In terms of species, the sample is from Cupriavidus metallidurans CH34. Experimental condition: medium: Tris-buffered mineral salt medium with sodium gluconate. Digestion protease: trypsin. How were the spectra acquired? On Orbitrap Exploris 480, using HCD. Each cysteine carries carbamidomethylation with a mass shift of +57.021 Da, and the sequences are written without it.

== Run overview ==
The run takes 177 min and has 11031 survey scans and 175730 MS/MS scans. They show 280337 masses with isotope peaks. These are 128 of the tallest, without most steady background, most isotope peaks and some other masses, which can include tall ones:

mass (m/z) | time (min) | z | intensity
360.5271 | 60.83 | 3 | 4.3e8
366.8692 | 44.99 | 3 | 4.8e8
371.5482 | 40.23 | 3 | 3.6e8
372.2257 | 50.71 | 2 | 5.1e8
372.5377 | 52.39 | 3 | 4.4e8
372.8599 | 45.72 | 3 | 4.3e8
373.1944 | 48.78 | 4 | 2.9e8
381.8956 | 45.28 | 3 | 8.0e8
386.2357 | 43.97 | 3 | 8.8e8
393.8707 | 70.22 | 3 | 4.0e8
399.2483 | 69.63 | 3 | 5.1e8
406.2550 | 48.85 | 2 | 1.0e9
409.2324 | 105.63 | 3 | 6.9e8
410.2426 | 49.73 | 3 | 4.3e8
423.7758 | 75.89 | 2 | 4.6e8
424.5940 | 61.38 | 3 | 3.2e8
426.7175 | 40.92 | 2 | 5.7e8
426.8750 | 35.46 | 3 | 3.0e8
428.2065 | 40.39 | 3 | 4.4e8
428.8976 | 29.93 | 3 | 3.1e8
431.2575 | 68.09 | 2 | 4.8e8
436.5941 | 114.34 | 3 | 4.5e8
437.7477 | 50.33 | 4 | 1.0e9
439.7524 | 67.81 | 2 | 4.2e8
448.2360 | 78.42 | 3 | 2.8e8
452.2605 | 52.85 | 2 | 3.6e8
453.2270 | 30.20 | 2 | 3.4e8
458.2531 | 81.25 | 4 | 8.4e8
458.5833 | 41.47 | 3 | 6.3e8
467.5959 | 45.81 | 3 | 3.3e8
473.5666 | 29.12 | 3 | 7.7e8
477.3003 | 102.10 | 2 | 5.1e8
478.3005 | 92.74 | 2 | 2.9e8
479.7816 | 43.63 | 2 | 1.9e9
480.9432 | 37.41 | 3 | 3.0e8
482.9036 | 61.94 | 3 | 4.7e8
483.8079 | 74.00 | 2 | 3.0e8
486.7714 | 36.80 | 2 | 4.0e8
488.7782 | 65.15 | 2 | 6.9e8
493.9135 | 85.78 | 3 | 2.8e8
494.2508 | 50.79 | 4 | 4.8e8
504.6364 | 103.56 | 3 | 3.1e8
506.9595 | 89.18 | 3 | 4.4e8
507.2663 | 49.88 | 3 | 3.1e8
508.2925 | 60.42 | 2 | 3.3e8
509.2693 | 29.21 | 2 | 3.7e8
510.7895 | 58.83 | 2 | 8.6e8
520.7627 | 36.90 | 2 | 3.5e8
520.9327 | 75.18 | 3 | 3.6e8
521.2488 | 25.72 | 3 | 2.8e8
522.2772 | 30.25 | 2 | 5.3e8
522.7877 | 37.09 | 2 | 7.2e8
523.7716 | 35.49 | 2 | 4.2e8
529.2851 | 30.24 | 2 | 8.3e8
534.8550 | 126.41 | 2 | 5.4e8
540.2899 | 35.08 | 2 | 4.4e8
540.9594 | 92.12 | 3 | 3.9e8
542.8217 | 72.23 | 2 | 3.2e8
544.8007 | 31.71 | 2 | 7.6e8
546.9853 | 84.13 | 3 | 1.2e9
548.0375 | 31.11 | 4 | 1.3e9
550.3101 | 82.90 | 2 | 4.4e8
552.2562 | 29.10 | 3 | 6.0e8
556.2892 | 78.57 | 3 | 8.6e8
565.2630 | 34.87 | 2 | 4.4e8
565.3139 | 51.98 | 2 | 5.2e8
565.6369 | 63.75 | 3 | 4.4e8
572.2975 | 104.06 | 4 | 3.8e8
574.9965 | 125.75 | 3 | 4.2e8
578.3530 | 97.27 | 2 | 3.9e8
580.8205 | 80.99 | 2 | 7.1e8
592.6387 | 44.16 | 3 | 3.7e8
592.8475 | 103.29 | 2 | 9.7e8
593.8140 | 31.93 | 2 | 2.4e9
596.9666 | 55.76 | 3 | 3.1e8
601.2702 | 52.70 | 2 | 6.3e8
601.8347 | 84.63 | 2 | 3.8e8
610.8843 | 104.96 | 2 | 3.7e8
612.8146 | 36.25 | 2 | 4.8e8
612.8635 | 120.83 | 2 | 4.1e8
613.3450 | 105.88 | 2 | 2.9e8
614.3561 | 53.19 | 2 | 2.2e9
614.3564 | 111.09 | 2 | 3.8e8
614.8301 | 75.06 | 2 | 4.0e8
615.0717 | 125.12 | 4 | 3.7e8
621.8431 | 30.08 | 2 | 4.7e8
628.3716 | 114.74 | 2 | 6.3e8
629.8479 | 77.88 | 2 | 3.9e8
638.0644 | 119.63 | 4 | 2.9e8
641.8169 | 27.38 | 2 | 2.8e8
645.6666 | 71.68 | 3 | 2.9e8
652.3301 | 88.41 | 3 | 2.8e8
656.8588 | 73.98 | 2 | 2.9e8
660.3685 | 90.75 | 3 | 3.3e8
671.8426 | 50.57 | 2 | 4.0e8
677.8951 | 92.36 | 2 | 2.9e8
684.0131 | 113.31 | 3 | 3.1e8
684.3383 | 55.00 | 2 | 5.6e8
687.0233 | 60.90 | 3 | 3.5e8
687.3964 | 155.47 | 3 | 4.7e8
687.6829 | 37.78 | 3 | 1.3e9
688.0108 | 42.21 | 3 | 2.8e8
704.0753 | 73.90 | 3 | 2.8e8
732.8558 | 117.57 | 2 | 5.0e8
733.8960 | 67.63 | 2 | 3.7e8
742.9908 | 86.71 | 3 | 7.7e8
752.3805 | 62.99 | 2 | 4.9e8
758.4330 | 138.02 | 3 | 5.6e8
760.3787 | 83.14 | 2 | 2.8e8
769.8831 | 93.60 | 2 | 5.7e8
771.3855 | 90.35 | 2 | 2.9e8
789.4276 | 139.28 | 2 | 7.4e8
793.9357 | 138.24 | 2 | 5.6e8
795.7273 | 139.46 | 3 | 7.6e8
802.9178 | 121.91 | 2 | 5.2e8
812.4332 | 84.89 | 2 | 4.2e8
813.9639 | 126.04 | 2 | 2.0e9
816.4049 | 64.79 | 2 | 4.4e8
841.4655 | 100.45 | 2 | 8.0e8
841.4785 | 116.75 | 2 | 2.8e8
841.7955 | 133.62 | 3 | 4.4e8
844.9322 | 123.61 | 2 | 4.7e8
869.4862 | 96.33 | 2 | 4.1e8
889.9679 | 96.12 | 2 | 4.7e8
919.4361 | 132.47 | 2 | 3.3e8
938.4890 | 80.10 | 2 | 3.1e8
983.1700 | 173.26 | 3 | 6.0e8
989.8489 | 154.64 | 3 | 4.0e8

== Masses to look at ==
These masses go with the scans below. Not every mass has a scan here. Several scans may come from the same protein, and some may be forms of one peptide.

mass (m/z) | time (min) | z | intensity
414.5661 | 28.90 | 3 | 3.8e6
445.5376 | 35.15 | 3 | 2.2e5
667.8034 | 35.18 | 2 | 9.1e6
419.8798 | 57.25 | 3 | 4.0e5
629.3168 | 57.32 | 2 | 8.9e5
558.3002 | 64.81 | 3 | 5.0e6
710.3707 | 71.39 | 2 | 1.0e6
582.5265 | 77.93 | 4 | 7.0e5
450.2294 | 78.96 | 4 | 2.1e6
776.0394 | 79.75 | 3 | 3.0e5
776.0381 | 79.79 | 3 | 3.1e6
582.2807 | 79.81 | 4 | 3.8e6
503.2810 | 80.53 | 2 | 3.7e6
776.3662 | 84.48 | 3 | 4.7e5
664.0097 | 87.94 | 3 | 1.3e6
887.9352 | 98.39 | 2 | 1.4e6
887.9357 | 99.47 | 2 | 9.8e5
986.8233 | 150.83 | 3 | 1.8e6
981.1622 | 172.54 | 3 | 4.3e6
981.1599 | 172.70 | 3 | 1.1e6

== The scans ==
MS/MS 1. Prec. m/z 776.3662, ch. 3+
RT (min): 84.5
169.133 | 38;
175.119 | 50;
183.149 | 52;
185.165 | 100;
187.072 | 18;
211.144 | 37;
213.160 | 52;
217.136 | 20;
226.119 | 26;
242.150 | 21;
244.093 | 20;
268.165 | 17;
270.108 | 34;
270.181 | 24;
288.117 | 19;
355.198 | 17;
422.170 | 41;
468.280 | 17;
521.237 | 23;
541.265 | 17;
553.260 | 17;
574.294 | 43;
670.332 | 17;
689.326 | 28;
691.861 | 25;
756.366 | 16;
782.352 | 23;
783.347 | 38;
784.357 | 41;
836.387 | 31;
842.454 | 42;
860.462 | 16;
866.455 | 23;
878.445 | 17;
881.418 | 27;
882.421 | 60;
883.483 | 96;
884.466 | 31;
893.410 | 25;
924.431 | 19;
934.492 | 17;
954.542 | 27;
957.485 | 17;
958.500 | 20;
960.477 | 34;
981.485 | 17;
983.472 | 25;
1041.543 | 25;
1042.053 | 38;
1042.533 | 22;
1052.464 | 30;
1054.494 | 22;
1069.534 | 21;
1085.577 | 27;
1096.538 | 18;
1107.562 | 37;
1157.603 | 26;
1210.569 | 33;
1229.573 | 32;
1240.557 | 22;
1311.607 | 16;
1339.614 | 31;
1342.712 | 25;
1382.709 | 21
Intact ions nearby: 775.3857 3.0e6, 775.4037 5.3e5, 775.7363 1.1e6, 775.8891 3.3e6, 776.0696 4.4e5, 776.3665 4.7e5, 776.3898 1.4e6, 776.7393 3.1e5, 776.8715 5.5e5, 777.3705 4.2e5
Shortlist:
#1 DATLAAFGDVHCVVN(deam)NAGTTHR	weak, 55%
Source protein: Alcohol dehydrogenase (tsaC, Q1LQL5), if the peptide is right
Fragment ions: 175.119: y1 | 187.072: b2 | 270.108: b3-18 | 288.117: b3 | 756.366: y7 | 782.352: y14-17^2 | 1069.534: y10 | 1229.573: y11 | 1240.557: b12-18 | 1339.614: b13-18

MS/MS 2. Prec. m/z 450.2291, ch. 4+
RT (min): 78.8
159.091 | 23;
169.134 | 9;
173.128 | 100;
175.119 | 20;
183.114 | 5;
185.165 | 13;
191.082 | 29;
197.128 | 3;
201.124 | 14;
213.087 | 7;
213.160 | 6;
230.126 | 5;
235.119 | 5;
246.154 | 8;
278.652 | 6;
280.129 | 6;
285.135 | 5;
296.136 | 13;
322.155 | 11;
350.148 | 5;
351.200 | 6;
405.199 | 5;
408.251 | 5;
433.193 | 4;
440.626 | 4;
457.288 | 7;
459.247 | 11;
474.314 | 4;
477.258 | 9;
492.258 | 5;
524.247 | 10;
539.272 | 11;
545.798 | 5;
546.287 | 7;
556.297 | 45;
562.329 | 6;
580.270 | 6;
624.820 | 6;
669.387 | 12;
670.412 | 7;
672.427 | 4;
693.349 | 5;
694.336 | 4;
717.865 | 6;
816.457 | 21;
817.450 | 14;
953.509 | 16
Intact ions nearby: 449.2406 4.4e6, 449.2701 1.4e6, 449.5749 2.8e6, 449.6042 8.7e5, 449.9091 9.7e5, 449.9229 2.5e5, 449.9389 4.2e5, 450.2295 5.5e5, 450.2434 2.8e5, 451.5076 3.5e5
Shortlist:
#1 SIYWSAHHFIPHFR	very strong, 99%
Source protein: Alcohol dehydrogenase (tsaC, Q1LQL5)
Fragment ions: 159.091: imm(W) | 173.128: a2 | 175.119: y1 | 183.114: b2-18 | 201.124: b2 | 230.126: y3^2 | 235.119: internal PH | 278.652: y4^2 | 285.135: internal HF | 296.136: internal SAH | 322.155: internal YW-28 | 350.148: internal YW | 433.193: internal SAHH | 459.247: y3 | 477.258: y7^2 | 539.272: y4-17 | 556.297: y4 | 624.820: y10^2 | 669.387: y5 | 717.865: y11^2 | 816.457: y6 | 953.509: y7

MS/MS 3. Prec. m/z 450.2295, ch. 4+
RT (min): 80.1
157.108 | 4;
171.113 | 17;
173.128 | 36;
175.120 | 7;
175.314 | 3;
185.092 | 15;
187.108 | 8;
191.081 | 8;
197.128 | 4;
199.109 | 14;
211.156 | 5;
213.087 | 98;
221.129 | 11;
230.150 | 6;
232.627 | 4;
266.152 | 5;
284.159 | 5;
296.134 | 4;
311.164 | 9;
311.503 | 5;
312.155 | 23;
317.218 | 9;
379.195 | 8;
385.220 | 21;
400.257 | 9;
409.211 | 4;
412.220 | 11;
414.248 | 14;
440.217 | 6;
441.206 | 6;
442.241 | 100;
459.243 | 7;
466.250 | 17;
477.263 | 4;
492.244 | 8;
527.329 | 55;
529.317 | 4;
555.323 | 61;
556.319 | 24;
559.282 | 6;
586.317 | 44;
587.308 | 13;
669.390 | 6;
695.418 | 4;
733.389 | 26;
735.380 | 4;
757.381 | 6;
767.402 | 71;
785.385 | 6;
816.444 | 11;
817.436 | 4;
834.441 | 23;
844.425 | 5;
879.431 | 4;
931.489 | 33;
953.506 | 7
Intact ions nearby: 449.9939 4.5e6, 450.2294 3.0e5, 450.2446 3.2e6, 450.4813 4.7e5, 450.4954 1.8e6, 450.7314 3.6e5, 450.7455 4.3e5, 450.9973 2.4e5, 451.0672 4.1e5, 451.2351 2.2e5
The same precursor as scan 2. Recurring here: scan 2's y1, y3, y5, y6, y7 and y7^2.
Shortlist:
#1 SIYWSAHHFIPHFR	strong, 90%
Source protein: Alcohol dehydrogenase (tsaC, Q1LQL5)
Fragment ions: 157.108: y1-18 | 173.128: a2 | 175.120: y1 | 459.243: y3 | 477.263: y7^2 | 669.390: y5 | 816.444: y6 | 953.506: y7

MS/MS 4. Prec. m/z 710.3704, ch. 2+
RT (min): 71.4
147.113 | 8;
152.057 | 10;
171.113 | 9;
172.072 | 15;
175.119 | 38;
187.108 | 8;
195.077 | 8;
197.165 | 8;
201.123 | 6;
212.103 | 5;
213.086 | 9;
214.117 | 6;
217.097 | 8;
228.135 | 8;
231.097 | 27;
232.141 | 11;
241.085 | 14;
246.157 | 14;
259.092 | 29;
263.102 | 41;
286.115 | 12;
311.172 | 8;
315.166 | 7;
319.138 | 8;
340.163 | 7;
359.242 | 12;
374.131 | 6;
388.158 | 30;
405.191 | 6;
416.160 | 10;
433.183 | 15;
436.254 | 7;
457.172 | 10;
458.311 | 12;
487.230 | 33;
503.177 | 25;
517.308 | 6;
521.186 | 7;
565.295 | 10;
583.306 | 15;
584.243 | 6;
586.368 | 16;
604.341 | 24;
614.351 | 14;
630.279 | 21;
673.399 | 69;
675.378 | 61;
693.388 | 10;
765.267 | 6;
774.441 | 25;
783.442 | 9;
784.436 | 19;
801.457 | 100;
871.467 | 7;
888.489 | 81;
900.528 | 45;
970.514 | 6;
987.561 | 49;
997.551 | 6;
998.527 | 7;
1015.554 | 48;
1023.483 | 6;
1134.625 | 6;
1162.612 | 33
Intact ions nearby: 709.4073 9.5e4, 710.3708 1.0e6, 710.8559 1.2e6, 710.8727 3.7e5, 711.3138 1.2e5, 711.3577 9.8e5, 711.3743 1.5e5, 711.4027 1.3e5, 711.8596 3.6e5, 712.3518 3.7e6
Shortlist:
#1 GGGNFVNVASTAGIR	very strong, 99%
Source protein: Alcohol dehydrogenase (tsaC, Q1LQL5)
Fragment ions: 172.072: b3 | 175.119: y1 | 286.115: b4 | 319.138: internal GNF | 416.160: b5-17 | 433.183: b5 | 517.308: y5 | 604.341: y6 | 675.378: y7 | 774.441: y8 | 871.467: y9-17 | 888.489: y9 | 987.561: y10 | 1134.625: y11

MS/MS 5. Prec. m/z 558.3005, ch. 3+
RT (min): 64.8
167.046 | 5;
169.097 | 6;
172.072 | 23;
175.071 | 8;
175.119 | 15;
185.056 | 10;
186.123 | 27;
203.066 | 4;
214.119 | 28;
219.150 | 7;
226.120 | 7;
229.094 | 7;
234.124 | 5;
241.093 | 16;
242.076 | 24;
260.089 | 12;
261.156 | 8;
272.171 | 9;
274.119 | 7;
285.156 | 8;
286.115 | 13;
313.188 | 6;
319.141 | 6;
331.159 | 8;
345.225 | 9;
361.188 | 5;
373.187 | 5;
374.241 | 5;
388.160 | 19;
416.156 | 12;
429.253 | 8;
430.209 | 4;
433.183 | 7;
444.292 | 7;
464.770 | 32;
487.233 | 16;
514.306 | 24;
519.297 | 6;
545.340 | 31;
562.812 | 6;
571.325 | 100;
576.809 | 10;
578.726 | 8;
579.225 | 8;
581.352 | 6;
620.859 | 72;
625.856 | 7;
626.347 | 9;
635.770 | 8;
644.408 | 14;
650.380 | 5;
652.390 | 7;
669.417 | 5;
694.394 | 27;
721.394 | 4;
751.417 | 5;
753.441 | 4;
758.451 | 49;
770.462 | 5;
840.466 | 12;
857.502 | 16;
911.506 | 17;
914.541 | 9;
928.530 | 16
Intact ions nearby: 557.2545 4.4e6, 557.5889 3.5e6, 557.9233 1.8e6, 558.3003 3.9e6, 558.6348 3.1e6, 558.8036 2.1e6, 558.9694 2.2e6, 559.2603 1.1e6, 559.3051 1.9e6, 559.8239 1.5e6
Relative to scan 4, the neutral mass is about 253.15 Da heavier. Shared peaks include scan 4's b3, b4, b5 and y1. Moved by the same mass: that scan's y5 to 770.462 (y7 here), y6 to 857.502 (y8 here), y7 to 928.530 (y9 here).
Shortlist:
#1 GGGNFVNVASTAGIRPR	very strong, 99%
Source protein: Alcohol dehydrogenase (tsaC, Q1LQL5)
Fragment ions: 172.072: b3 | 175.119: y1 | 186.123: internal VN-28 | 214.119: internal VN | 229.094: internal GGN | 272.171: y2 | 285.156: internal NVA | 286.115: b4 | 313.188: internal VNV | 319.141: internal GNF | 331.159: internal ASTA | 361.188: internal NFV | 416.156: b5-17 | 429.253: y8^2 | 433.183: b5 | 464.770: y9^2 | 514.306: y10^2 | 562.812: y11-17^2 | 571.325: y11^2 | 581.352: y5-17 | 620.859: y12^2 | 652.390: y6-17 | 669.417: y6 | 694.394: y13^2 | 751.417: y14^2 | 753.441: y7-17 | 770.462: y7 | 840.466: y8-17 | 857.502: y8 | 911.506: y9-17 | 928.530: y9

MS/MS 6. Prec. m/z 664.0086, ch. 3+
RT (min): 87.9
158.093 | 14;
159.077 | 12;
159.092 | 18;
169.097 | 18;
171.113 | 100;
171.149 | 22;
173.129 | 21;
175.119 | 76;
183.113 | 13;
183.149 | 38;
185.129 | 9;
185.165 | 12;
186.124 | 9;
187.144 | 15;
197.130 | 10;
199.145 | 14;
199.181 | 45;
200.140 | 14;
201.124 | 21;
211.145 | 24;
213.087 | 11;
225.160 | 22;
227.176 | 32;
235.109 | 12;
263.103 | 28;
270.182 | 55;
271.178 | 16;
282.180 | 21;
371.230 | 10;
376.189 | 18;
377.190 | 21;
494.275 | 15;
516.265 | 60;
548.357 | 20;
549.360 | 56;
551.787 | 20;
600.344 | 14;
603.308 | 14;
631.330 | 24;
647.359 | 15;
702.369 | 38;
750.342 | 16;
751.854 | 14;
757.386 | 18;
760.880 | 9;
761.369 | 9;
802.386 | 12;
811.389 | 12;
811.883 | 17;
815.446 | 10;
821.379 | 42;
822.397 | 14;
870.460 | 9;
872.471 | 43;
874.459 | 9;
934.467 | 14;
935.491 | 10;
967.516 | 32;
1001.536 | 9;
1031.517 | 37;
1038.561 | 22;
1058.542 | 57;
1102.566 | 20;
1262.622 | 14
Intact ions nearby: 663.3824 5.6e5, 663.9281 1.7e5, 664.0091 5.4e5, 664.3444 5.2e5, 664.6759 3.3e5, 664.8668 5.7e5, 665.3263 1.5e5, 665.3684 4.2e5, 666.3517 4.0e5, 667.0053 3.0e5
Shortlist:
#1 VAVVTGGGSGFGEGIAHTFAR	very strong, 99%
Source protein: Alcohol dehydrogenase (tsaC, Q1LQL5)
Fragment ions: 158.093: y1-17 | 171.113: b2 | 175.119: y1 | 270.182: b3 | 371.230: internal AVVT | 494.275: y4 | 603.308: y11^2 | 631.330: y5 | 702.369: y6 | 751.854: y16-18^2 | 760.880: y16^2 | 802.386: y17-18^2 | 811.389: y17^2 | 815.446: y7 | 872.471: y8 | 1058.542: y10 | 1262.622: y12

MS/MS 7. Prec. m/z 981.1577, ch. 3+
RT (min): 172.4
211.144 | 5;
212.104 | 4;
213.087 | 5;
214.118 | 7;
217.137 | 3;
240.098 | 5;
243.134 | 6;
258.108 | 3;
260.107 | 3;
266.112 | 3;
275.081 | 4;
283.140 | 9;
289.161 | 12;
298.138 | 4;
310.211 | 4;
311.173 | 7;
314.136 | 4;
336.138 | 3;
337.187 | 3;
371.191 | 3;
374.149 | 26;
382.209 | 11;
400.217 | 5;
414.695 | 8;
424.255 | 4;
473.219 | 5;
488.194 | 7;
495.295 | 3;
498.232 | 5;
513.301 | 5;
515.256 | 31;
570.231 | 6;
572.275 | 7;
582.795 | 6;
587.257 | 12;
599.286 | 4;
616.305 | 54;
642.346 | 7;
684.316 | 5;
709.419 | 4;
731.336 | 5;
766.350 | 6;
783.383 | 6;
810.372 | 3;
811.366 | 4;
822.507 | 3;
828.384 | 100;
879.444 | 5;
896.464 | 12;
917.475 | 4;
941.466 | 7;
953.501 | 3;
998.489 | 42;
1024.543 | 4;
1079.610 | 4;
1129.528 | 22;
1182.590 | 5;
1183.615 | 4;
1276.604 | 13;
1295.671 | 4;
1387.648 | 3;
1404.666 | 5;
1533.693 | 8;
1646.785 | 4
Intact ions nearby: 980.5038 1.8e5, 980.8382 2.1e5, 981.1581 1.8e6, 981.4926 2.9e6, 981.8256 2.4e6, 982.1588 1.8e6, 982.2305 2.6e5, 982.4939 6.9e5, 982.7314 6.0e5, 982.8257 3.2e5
Shortlist:
#1 VNCVNPVIGATGLLEQFMGLPDTPENR	very strong, 99%
Source protein: Alcohol dehydrogenase (tsaC, Q1LQL5)
Fragment ions: 211.144: internal LP | 212.104: internal NP | 213.087: internal PD | 214.118: b2 | 240.098: internal EQ-18 | 243.134: internal LE | 258.108: internal EQ | 260.107: internal CV | 275.081: internal NC | 289.161: y2 | 310.211: internal PVI | 311.173: internal VNP | 314.136: internal PDT | 336.138: internal FMG | 371.191: internal LEQ | 374.149: b3 | 414.695: y7^2 | 424.255: internal NPVI | 473.219: b4 | 488.194: internal NCVN | 498.232: y4-17 | 515.256: y4 | 570.231: b5-17 | 587.257: b5 | 599.286: y5-17 | 616.305: y5 | 684.316: b6 | 731.336: y6 | 766.350: b7-17 | 783.383: b7 | 810.372: y7-18 | 811.366: y7-17 | 828.384: y7 | 879.444: b8-17 | 896.464: b8 | 941.466: y8 | 998.489: y9 | 1129.528: y10 | 1182.590: b12 | 1276.604: y11 | 1295.671: b13 | 1387.648: y12-17 | 1404.666: y12 | 1533.693: y13 | 1646.785: y14

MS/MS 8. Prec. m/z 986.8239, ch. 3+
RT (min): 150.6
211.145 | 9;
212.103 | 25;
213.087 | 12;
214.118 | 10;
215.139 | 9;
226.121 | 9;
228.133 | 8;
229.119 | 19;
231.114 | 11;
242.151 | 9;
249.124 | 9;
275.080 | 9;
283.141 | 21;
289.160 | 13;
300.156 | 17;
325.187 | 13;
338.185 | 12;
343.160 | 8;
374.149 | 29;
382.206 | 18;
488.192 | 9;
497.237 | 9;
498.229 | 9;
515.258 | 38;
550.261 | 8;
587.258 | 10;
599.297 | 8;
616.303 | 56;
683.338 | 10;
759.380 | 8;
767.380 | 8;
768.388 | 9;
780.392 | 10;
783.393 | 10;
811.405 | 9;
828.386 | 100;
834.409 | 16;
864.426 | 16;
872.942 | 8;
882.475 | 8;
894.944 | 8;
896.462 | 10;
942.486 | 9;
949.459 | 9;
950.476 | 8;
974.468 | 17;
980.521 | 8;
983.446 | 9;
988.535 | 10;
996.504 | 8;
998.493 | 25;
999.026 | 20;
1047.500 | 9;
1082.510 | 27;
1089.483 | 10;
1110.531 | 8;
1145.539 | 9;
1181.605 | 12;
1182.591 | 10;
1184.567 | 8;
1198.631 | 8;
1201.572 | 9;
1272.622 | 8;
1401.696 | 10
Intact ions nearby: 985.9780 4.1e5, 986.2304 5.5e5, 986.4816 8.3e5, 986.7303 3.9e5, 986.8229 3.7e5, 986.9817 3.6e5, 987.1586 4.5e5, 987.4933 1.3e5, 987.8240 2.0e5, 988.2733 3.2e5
Shortlist:
#1 VNCVNPVIGATGLLEQFM(ox)GLPDTPENR isolated at M+1	strong, 90%
Source protein: Alcohol dehydrogenase (tsaC, Q1LQL5)
Fragment ions: 214.118: b2 | 242.151: internal IGA | 249.124: y4-18^2 | 289.160: y2 | 374.149: b3 | 488.192: internal NCVN | 498.229: y4-17 | 515.258: y4 | 587.258: b5 | 616.303: y5 | 783.393: b7 | 828.386: y7 | 896.462: b8 | 998.493: y9 | 1145.539: y10 | 1182.591: b12

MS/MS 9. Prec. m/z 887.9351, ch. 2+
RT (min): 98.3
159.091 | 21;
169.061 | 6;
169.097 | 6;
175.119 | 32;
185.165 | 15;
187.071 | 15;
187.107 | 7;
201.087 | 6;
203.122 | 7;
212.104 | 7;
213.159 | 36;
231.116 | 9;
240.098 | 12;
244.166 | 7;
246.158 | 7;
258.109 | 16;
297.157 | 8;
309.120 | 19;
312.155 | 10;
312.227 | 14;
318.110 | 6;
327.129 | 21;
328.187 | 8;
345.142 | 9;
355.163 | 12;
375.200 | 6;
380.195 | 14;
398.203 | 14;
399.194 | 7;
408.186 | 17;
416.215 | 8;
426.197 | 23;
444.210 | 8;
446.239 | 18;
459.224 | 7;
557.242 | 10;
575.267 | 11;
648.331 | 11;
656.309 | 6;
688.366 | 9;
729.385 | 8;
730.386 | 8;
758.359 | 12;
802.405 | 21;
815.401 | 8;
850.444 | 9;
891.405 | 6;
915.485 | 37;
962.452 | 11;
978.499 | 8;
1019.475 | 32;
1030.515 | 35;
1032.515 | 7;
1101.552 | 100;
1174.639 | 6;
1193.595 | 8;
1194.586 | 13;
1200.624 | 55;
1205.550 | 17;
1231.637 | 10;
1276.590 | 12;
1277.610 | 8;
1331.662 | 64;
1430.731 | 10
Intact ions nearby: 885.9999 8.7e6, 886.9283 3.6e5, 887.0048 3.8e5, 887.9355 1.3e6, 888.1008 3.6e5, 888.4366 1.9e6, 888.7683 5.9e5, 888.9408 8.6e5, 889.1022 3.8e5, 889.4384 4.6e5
Shortlist:
#1 EGASVMVADLNLEAAER	very strong, 99%
Source protein: Alcohol dehydrogenase (tsaC, Q1LQL5)
Fragment ions: 169.061: b2-18 | 169.097: internal SV-18 | 175.119: y1 | 187.071: b2 | 187.107: internal SV | 201.087: internal EA | 203.122: internal VM-28 | 231.116: internal VM | 240.098: b3-18 | 258.109: b3 | 327.129: b4-18 | 345.142: b4 | 375.200: y3 | 416.215: a5 | 426.197: b5-18 | 444.210: b5 | 446.239: y4 | 557.242: b6-18 | 656.309: b7-18 | 688.366: y6 | 802.405: y7 | 915.485: y8 | 1030.515: y9 | 1101.552: y10 | 1200.624: y11 | 1331.662: y12 | 1430.731: y13

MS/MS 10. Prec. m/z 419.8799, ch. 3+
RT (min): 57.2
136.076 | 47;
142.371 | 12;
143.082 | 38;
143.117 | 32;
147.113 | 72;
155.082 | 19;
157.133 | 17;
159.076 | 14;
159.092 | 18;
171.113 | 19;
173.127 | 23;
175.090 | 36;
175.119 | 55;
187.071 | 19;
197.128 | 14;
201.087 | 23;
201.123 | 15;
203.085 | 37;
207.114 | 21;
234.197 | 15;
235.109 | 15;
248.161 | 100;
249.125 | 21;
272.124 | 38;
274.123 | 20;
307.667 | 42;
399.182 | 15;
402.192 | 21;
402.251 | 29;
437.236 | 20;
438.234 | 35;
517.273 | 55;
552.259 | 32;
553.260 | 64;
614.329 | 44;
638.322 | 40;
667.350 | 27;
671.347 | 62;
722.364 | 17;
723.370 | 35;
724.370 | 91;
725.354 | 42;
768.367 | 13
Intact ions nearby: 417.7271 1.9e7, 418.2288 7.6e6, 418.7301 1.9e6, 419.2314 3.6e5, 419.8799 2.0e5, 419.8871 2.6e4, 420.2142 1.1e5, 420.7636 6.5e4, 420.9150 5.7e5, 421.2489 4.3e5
Shortlist:
#1 AMAAELGPDNIR	very strong, 99%
Source protein: Alcohol dehydrogenase (tsaC, Q1LQL5)
Fragment ions: 175.090: a2 | 175.119: y1 | 203.085: b2 | 272.124: internal AAE | 274.123: b3 | 307.667: y5^2 | 402.251: y3 | 517.273: y4 | 614.329: y5 | 671.347: y6

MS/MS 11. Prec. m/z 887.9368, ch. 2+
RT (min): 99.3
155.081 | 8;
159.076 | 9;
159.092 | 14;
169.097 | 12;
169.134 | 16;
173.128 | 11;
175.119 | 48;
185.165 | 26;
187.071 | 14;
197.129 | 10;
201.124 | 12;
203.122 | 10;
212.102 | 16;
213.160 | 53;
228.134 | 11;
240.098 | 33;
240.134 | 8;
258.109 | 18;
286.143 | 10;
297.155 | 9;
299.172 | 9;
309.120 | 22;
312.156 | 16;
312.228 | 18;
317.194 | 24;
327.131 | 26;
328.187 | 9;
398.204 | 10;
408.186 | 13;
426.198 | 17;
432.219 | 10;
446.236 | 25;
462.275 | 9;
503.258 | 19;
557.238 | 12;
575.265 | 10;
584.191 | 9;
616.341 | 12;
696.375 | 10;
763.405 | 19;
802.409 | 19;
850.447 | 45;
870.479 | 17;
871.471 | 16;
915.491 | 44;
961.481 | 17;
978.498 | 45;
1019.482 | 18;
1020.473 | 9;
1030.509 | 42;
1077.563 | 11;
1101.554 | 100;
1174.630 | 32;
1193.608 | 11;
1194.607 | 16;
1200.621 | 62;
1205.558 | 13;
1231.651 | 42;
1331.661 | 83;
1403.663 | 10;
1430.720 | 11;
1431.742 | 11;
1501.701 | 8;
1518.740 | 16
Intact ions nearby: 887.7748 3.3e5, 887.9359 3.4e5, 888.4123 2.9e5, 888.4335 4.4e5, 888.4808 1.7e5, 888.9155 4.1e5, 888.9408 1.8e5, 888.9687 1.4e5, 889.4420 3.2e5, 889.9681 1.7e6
The same precursor as scan 9. Shared peaks include that scan's y4, y7, y8, y9, y10, y11, y12 and y13.
Shortlist:
#1 EGASVMVADLNLEAAER	very strong, 99%
Source protein: Alcohol dehydrogenase (tsaC, Q1LQL5)
Fragment ions: 159.076: a2 | 175.119: y1 | 187.071: b2 | 228.134: internal LN | 240.098: b3-18 | 258.109: b3 | 327.131: b4-18 | 426.198: b5-18 | 446.236: y4 | 557.238: b6-18 | 802.409: y7 | 915.491: y8 | 1030.509: y9 | 1101.554: y10 | 1200.621: y11 | 1331.661: y12 | 1430.720: y13
Likely interfering peptide: EQDGDGPVQSFLADAAR, 2+, precursor 888.41. Ions: 317.194: y3 | 432.219: y4 | 503.258: y5 | 616.341: y6 | 763.405: y7 | 850.447: y8 | 978.498: y9 | 1077.563: y10 | 1174.630: y11 | 1231.651: y12

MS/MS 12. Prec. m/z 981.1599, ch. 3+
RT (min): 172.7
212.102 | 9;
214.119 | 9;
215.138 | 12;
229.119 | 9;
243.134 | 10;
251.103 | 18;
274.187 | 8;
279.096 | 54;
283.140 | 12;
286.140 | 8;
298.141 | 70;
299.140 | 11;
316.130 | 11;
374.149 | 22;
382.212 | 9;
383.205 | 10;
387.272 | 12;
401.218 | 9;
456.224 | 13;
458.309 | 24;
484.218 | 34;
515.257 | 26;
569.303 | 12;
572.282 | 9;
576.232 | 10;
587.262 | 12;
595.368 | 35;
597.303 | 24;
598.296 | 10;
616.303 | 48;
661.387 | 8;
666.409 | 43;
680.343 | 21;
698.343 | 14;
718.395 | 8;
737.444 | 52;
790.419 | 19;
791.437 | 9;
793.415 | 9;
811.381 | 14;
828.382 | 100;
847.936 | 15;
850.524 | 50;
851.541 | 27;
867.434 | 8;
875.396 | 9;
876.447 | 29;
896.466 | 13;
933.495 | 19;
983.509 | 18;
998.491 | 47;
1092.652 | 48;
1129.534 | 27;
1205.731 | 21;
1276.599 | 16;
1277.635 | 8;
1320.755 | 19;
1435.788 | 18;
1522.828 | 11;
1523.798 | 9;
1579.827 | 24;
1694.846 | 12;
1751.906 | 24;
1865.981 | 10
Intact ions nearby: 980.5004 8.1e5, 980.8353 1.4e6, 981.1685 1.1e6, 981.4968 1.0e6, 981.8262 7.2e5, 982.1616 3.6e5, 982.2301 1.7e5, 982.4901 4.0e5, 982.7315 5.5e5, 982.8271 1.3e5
The same precursor as scan 7 and at about the same time. Shared peaks include scan 7's b5, b8, y4, y5, y7, y9, y10 and y11.
Shortlist:
#1 VNCVNPVIGATGLLEQFMGLPDTPENR	strong, 90%
Source protein: Alcohol dehydrogenase (tsaC, Q1LQL5)
Fragment ions: 214.119: b2 | 374.149: b3 | 515.257: y4 | 587.262: b5 | 598.296: y5-18 | 616.303: y5 | 828.382: y7 | 896.466: b8 | 998.491: y9 | 1129.534: y10 | 1276.599: y11

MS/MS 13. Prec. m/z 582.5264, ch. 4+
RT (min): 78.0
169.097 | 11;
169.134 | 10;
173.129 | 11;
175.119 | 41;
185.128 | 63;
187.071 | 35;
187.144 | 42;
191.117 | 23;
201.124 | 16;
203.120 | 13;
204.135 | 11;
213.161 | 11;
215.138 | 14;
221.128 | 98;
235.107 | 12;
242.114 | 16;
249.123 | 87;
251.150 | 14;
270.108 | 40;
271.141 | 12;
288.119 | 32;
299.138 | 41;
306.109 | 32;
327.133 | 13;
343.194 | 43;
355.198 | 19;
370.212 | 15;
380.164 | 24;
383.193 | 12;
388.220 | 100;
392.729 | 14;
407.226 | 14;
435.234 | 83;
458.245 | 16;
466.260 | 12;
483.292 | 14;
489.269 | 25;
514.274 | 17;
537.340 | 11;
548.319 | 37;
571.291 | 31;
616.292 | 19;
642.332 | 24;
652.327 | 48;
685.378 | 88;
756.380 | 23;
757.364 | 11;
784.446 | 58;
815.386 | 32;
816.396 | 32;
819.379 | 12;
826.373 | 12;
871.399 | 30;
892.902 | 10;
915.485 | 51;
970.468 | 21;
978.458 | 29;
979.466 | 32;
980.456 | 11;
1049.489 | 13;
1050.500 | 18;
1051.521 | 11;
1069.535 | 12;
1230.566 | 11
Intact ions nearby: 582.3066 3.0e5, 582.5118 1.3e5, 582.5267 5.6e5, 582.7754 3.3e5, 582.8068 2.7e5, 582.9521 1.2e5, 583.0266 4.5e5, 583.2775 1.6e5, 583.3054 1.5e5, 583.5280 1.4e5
Shortlist:
#1 DATLAAFGDVHCVVN(deam)NAGTTHR	moderate, 70%
#2 DATLAAFGDVHCVVNN(deam)AGTTHR	very weak, 30%
These differ only in where the modification sits.
Source protein: Alcohol dehydrogenase (tsaC, Q1LQL5)
Fragment ions (top candidate): 175.119: y1 | 187.071: b2 | 249.123: y4-17^2 | 270.108: b3-18 | 288.119: b3 | 383.193: b4-18 | 514.274: y4 | 571.291: y5 | 642.332: y6 | 756.380: y7 | 819.379: y15^2 | 871.399: y8 | 892.902: y16^2 | 970.468: y9 | 1051.521: y10-18 | 1069.535: y10

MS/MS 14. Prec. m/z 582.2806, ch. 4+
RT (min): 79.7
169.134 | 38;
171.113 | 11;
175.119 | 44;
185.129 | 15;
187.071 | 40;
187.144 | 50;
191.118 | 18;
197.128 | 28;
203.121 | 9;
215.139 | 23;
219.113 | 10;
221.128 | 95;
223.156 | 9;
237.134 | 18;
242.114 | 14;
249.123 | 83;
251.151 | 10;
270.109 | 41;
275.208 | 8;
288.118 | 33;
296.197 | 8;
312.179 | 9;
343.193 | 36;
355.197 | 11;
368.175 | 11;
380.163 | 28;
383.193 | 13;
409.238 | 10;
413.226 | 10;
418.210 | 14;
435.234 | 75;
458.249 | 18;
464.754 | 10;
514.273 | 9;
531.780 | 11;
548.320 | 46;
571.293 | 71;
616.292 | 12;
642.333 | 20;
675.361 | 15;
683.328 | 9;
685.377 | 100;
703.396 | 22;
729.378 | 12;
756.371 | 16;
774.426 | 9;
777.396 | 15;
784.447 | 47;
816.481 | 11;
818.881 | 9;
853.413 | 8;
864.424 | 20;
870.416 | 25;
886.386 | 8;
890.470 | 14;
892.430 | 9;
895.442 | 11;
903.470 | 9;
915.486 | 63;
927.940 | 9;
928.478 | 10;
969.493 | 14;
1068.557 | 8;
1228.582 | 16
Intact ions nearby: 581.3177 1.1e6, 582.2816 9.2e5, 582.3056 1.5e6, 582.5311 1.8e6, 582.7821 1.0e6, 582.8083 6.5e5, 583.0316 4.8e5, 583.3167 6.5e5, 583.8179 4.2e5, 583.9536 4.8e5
Shortlist:
#1 DATLAAFGDVHCVVNNAGTTHR	very strong, 99%
Source protein: Alcohol dehydrogenase (tsaC, Q1LQL5)
Fragment ions: 175.119: y1 | 187.071: b2 | 249.123: y4-17^2 | 270.109: b3-18 | 288.118: b3 | 312.179: y2 | 383.193: b4-18 | 413.226: y3 | 514.273: y4 | 571.293: y5 | 642.333: y6 | 683.328: y12^2 | 756.371: y7 | 818.881: y15^2 | 870.416: y8 | 892.430: y16^2 | 927.940: y17^2 | 969.493: y9 | 1068.557: y10 | 1228.582: y11
Likely interfering peptide: TFMVHIPYR, 2+, precursor 582.31. Ions: 380.163: b3 | 435.234: y3 | 548.320: y4 | 616.292: b5 | 685.377: y5 | 729.378: b6 | 784.447: y6 | 915.486: y7

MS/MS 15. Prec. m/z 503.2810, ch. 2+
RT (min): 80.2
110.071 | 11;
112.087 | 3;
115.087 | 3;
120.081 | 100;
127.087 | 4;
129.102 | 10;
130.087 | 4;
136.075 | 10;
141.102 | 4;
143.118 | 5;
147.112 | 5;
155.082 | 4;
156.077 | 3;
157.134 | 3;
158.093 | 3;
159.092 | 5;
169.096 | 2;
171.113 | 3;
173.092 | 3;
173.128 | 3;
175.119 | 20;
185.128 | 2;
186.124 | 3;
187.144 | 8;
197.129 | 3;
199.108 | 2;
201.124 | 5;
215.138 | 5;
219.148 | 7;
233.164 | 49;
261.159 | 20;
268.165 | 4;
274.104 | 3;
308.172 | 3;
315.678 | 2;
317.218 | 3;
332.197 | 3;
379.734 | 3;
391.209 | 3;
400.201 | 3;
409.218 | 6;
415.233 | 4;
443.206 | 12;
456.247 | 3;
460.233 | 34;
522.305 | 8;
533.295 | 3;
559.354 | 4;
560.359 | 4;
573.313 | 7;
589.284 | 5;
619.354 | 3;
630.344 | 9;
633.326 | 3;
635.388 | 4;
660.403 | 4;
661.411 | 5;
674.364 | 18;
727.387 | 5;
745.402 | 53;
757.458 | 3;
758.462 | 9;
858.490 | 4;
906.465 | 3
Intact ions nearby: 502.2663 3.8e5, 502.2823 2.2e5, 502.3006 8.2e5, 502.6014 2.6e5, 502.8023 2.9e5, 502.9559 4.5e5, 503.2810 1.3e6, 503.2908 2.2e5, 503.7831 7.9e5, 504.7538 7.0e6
Shortlist:
#1 FLATIPMGR	very strong, 99%
Source protein: Alcohol dehydrogenase (tsaC, Q1LQL5)
Fragment ions: 112.087: imm(R-17) | 120.081: imm(F) | 155.082: internal AT-18 | 157.134: internal LA-28 | 158.093: y1-17 | 173.092: internal AT | 175.119: y1 | 185.128: internal LA | 187.144: internal TI-28 | 197.129: internal TI-18 | 215.138: internal TI | 233.164: a2 | 261.159: b2 | 332.197: b3 | 415.233: b4-18 | 443.206: y4-17 | 460.233: y4 | 573.313: y5 | 674.364: y6 | 727.387: y7-18 | 745.402: y7 | 858.490: y8

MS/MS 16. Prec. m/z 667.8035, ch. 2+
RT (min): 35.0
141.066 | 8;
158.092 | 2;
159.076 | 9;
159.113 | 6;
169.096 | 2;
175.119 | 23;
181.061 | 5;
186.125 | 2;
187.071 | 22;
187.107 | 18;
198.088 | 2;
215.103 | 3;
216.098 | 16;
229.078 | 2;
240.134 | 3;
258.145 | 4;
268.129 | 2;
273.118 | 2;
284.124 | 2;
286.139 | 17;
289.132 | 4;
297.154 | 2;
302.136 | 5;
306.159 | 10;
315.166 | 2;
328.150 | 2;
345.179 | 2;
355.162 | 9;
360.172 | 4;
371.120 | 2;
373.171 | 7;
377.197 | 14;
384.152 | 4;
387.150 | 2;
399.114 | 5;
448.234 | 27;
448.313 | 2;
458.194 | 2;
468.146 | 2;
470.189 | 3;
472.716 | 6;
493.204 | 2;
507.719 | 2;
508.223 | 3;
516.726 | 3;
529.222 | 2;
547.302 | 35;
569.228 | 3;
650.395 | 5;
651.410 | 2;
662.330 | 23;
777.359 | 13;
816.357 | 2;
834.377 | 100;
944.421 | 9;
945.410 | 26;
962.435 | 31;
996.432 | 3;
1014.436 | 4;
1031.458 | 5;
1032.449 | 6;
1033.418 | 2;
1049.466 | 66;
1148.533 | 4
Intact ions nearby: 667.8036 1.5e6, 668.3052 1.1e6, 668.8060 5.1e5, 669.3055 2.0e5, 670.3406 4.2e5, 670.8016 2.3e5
Shortlist:
#1 ADVSQGDDVAAMR	very strong, 99%
Source protein: Alcohol dehydrogenase (tsaC, Q1LQL5)
Fragment ions: 158.092: y1-17 | 159.076: a2 | 159.113: internal VS-28 | 169.096: internal VS-18 | 175.119: y1 | 187.071: b2 | 187.107: internal VS | 198.088: internal SQ-18 | 215.103: internal DV | 216.098: internal SQ | 258.145: a3 | 268.129: b3-18 | 273.118: internal SQG | 284.124: internal DVS-18 | 286.139: b3 | 289.132: y2-17 | 297.154: internal VSQ-18 | 302.136: internal DVS | 306.159: y2 | 315.166: internal VSQ | 345.179: a4 | 355.162: b4-18 | 360.172: y3-17 | 373.171: b4 | 377.197: y3 | 387.150: internal GDDV | 448.234: y4 | 472.716: y9-18^2 | 516.726: y10-17^2 | 547.302: y5 | 662.330: y6 | 777.359: y7 | 834.377: y8 | 944.421: y9-18 | 945.410: y9-17 | 962.435: y9 | 1031.458: y10-18 | 1032.449: y10-17 | 1049.466: y10 | 1148.533: y11

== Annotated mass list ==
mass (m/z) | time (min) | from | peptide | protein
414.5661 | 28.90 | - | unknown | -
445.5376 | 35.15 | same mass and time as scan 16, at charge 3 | ADVSQGDDVAAMR | tsaC
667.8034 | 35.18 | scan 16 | ADVSQGDDVAAMR | tsaC
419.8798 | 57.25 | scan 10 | AMAAELGPDNIR | tsaC
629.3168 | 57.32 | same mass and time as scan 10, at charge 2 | AMAAELGPDNIR | tsaC
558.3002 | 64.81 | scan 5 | GGGNFVNVASTAGIRPR | tsaC
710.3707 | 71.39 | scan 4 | GGGNFVNVASTAGIR | tsaC
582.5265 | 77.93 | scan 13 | DATLAAFGDVHCVVN(deam)NAGTTHR (site uncertain) | tsaC
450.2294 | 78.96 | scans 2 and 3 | SIYWSAHHFIPHFR | tsaC
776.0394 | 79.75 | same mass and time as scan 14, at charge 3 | DATLAAFGDVHCVVNNAGTTHR | tsaC
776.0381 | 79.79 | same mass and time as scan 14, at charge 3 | DATLAAFGDVHCVVNNAGTTHR | tsaC
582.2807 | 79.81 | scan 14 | DATLAAFGDVHCVVNNAGTTHR | tsaC
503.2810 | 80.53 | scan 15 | FLATIPMGR | tsaC
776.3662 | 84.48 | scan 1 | DATLAAFGDVHCVVN(deam)NAGTTHR (uncertain) | tsaC, if the peptide is right
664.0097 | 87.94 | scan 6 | VAVVTGGGSGFGEGIAHTFAR | tsaC
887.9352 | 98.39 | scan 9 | EGASVMVADLNLEAAER | tsaC
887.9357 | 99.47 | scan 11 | EGASVMVADLNLEAAER | tsaC
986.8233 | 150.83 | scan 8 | VNCVNPVIGATGLLEQFM(ox)GLPDTPENR isolated at M+1 | tsaC
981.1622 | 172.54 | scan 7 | VNCVNPVIGATGLLEQFMGLPDTPENR | tsaC
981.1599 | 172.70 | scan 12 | VNCVNPVIGATGLLEQFMGLPDTPENR | tsaC

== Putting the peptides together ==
- Scans 2, 3, 4, 5, 6, 7, 8, 9, 10, 11, 12, 13, 14, 15 and 16: 10 peptides of Alcohol dehydrogenase (tsaC, Q1LQL5). These scans cover residues 8-45, 62-96, 118-131, 134-150, 169-207 and 210-218 of its 253 residues. Scan 1 may belong here too.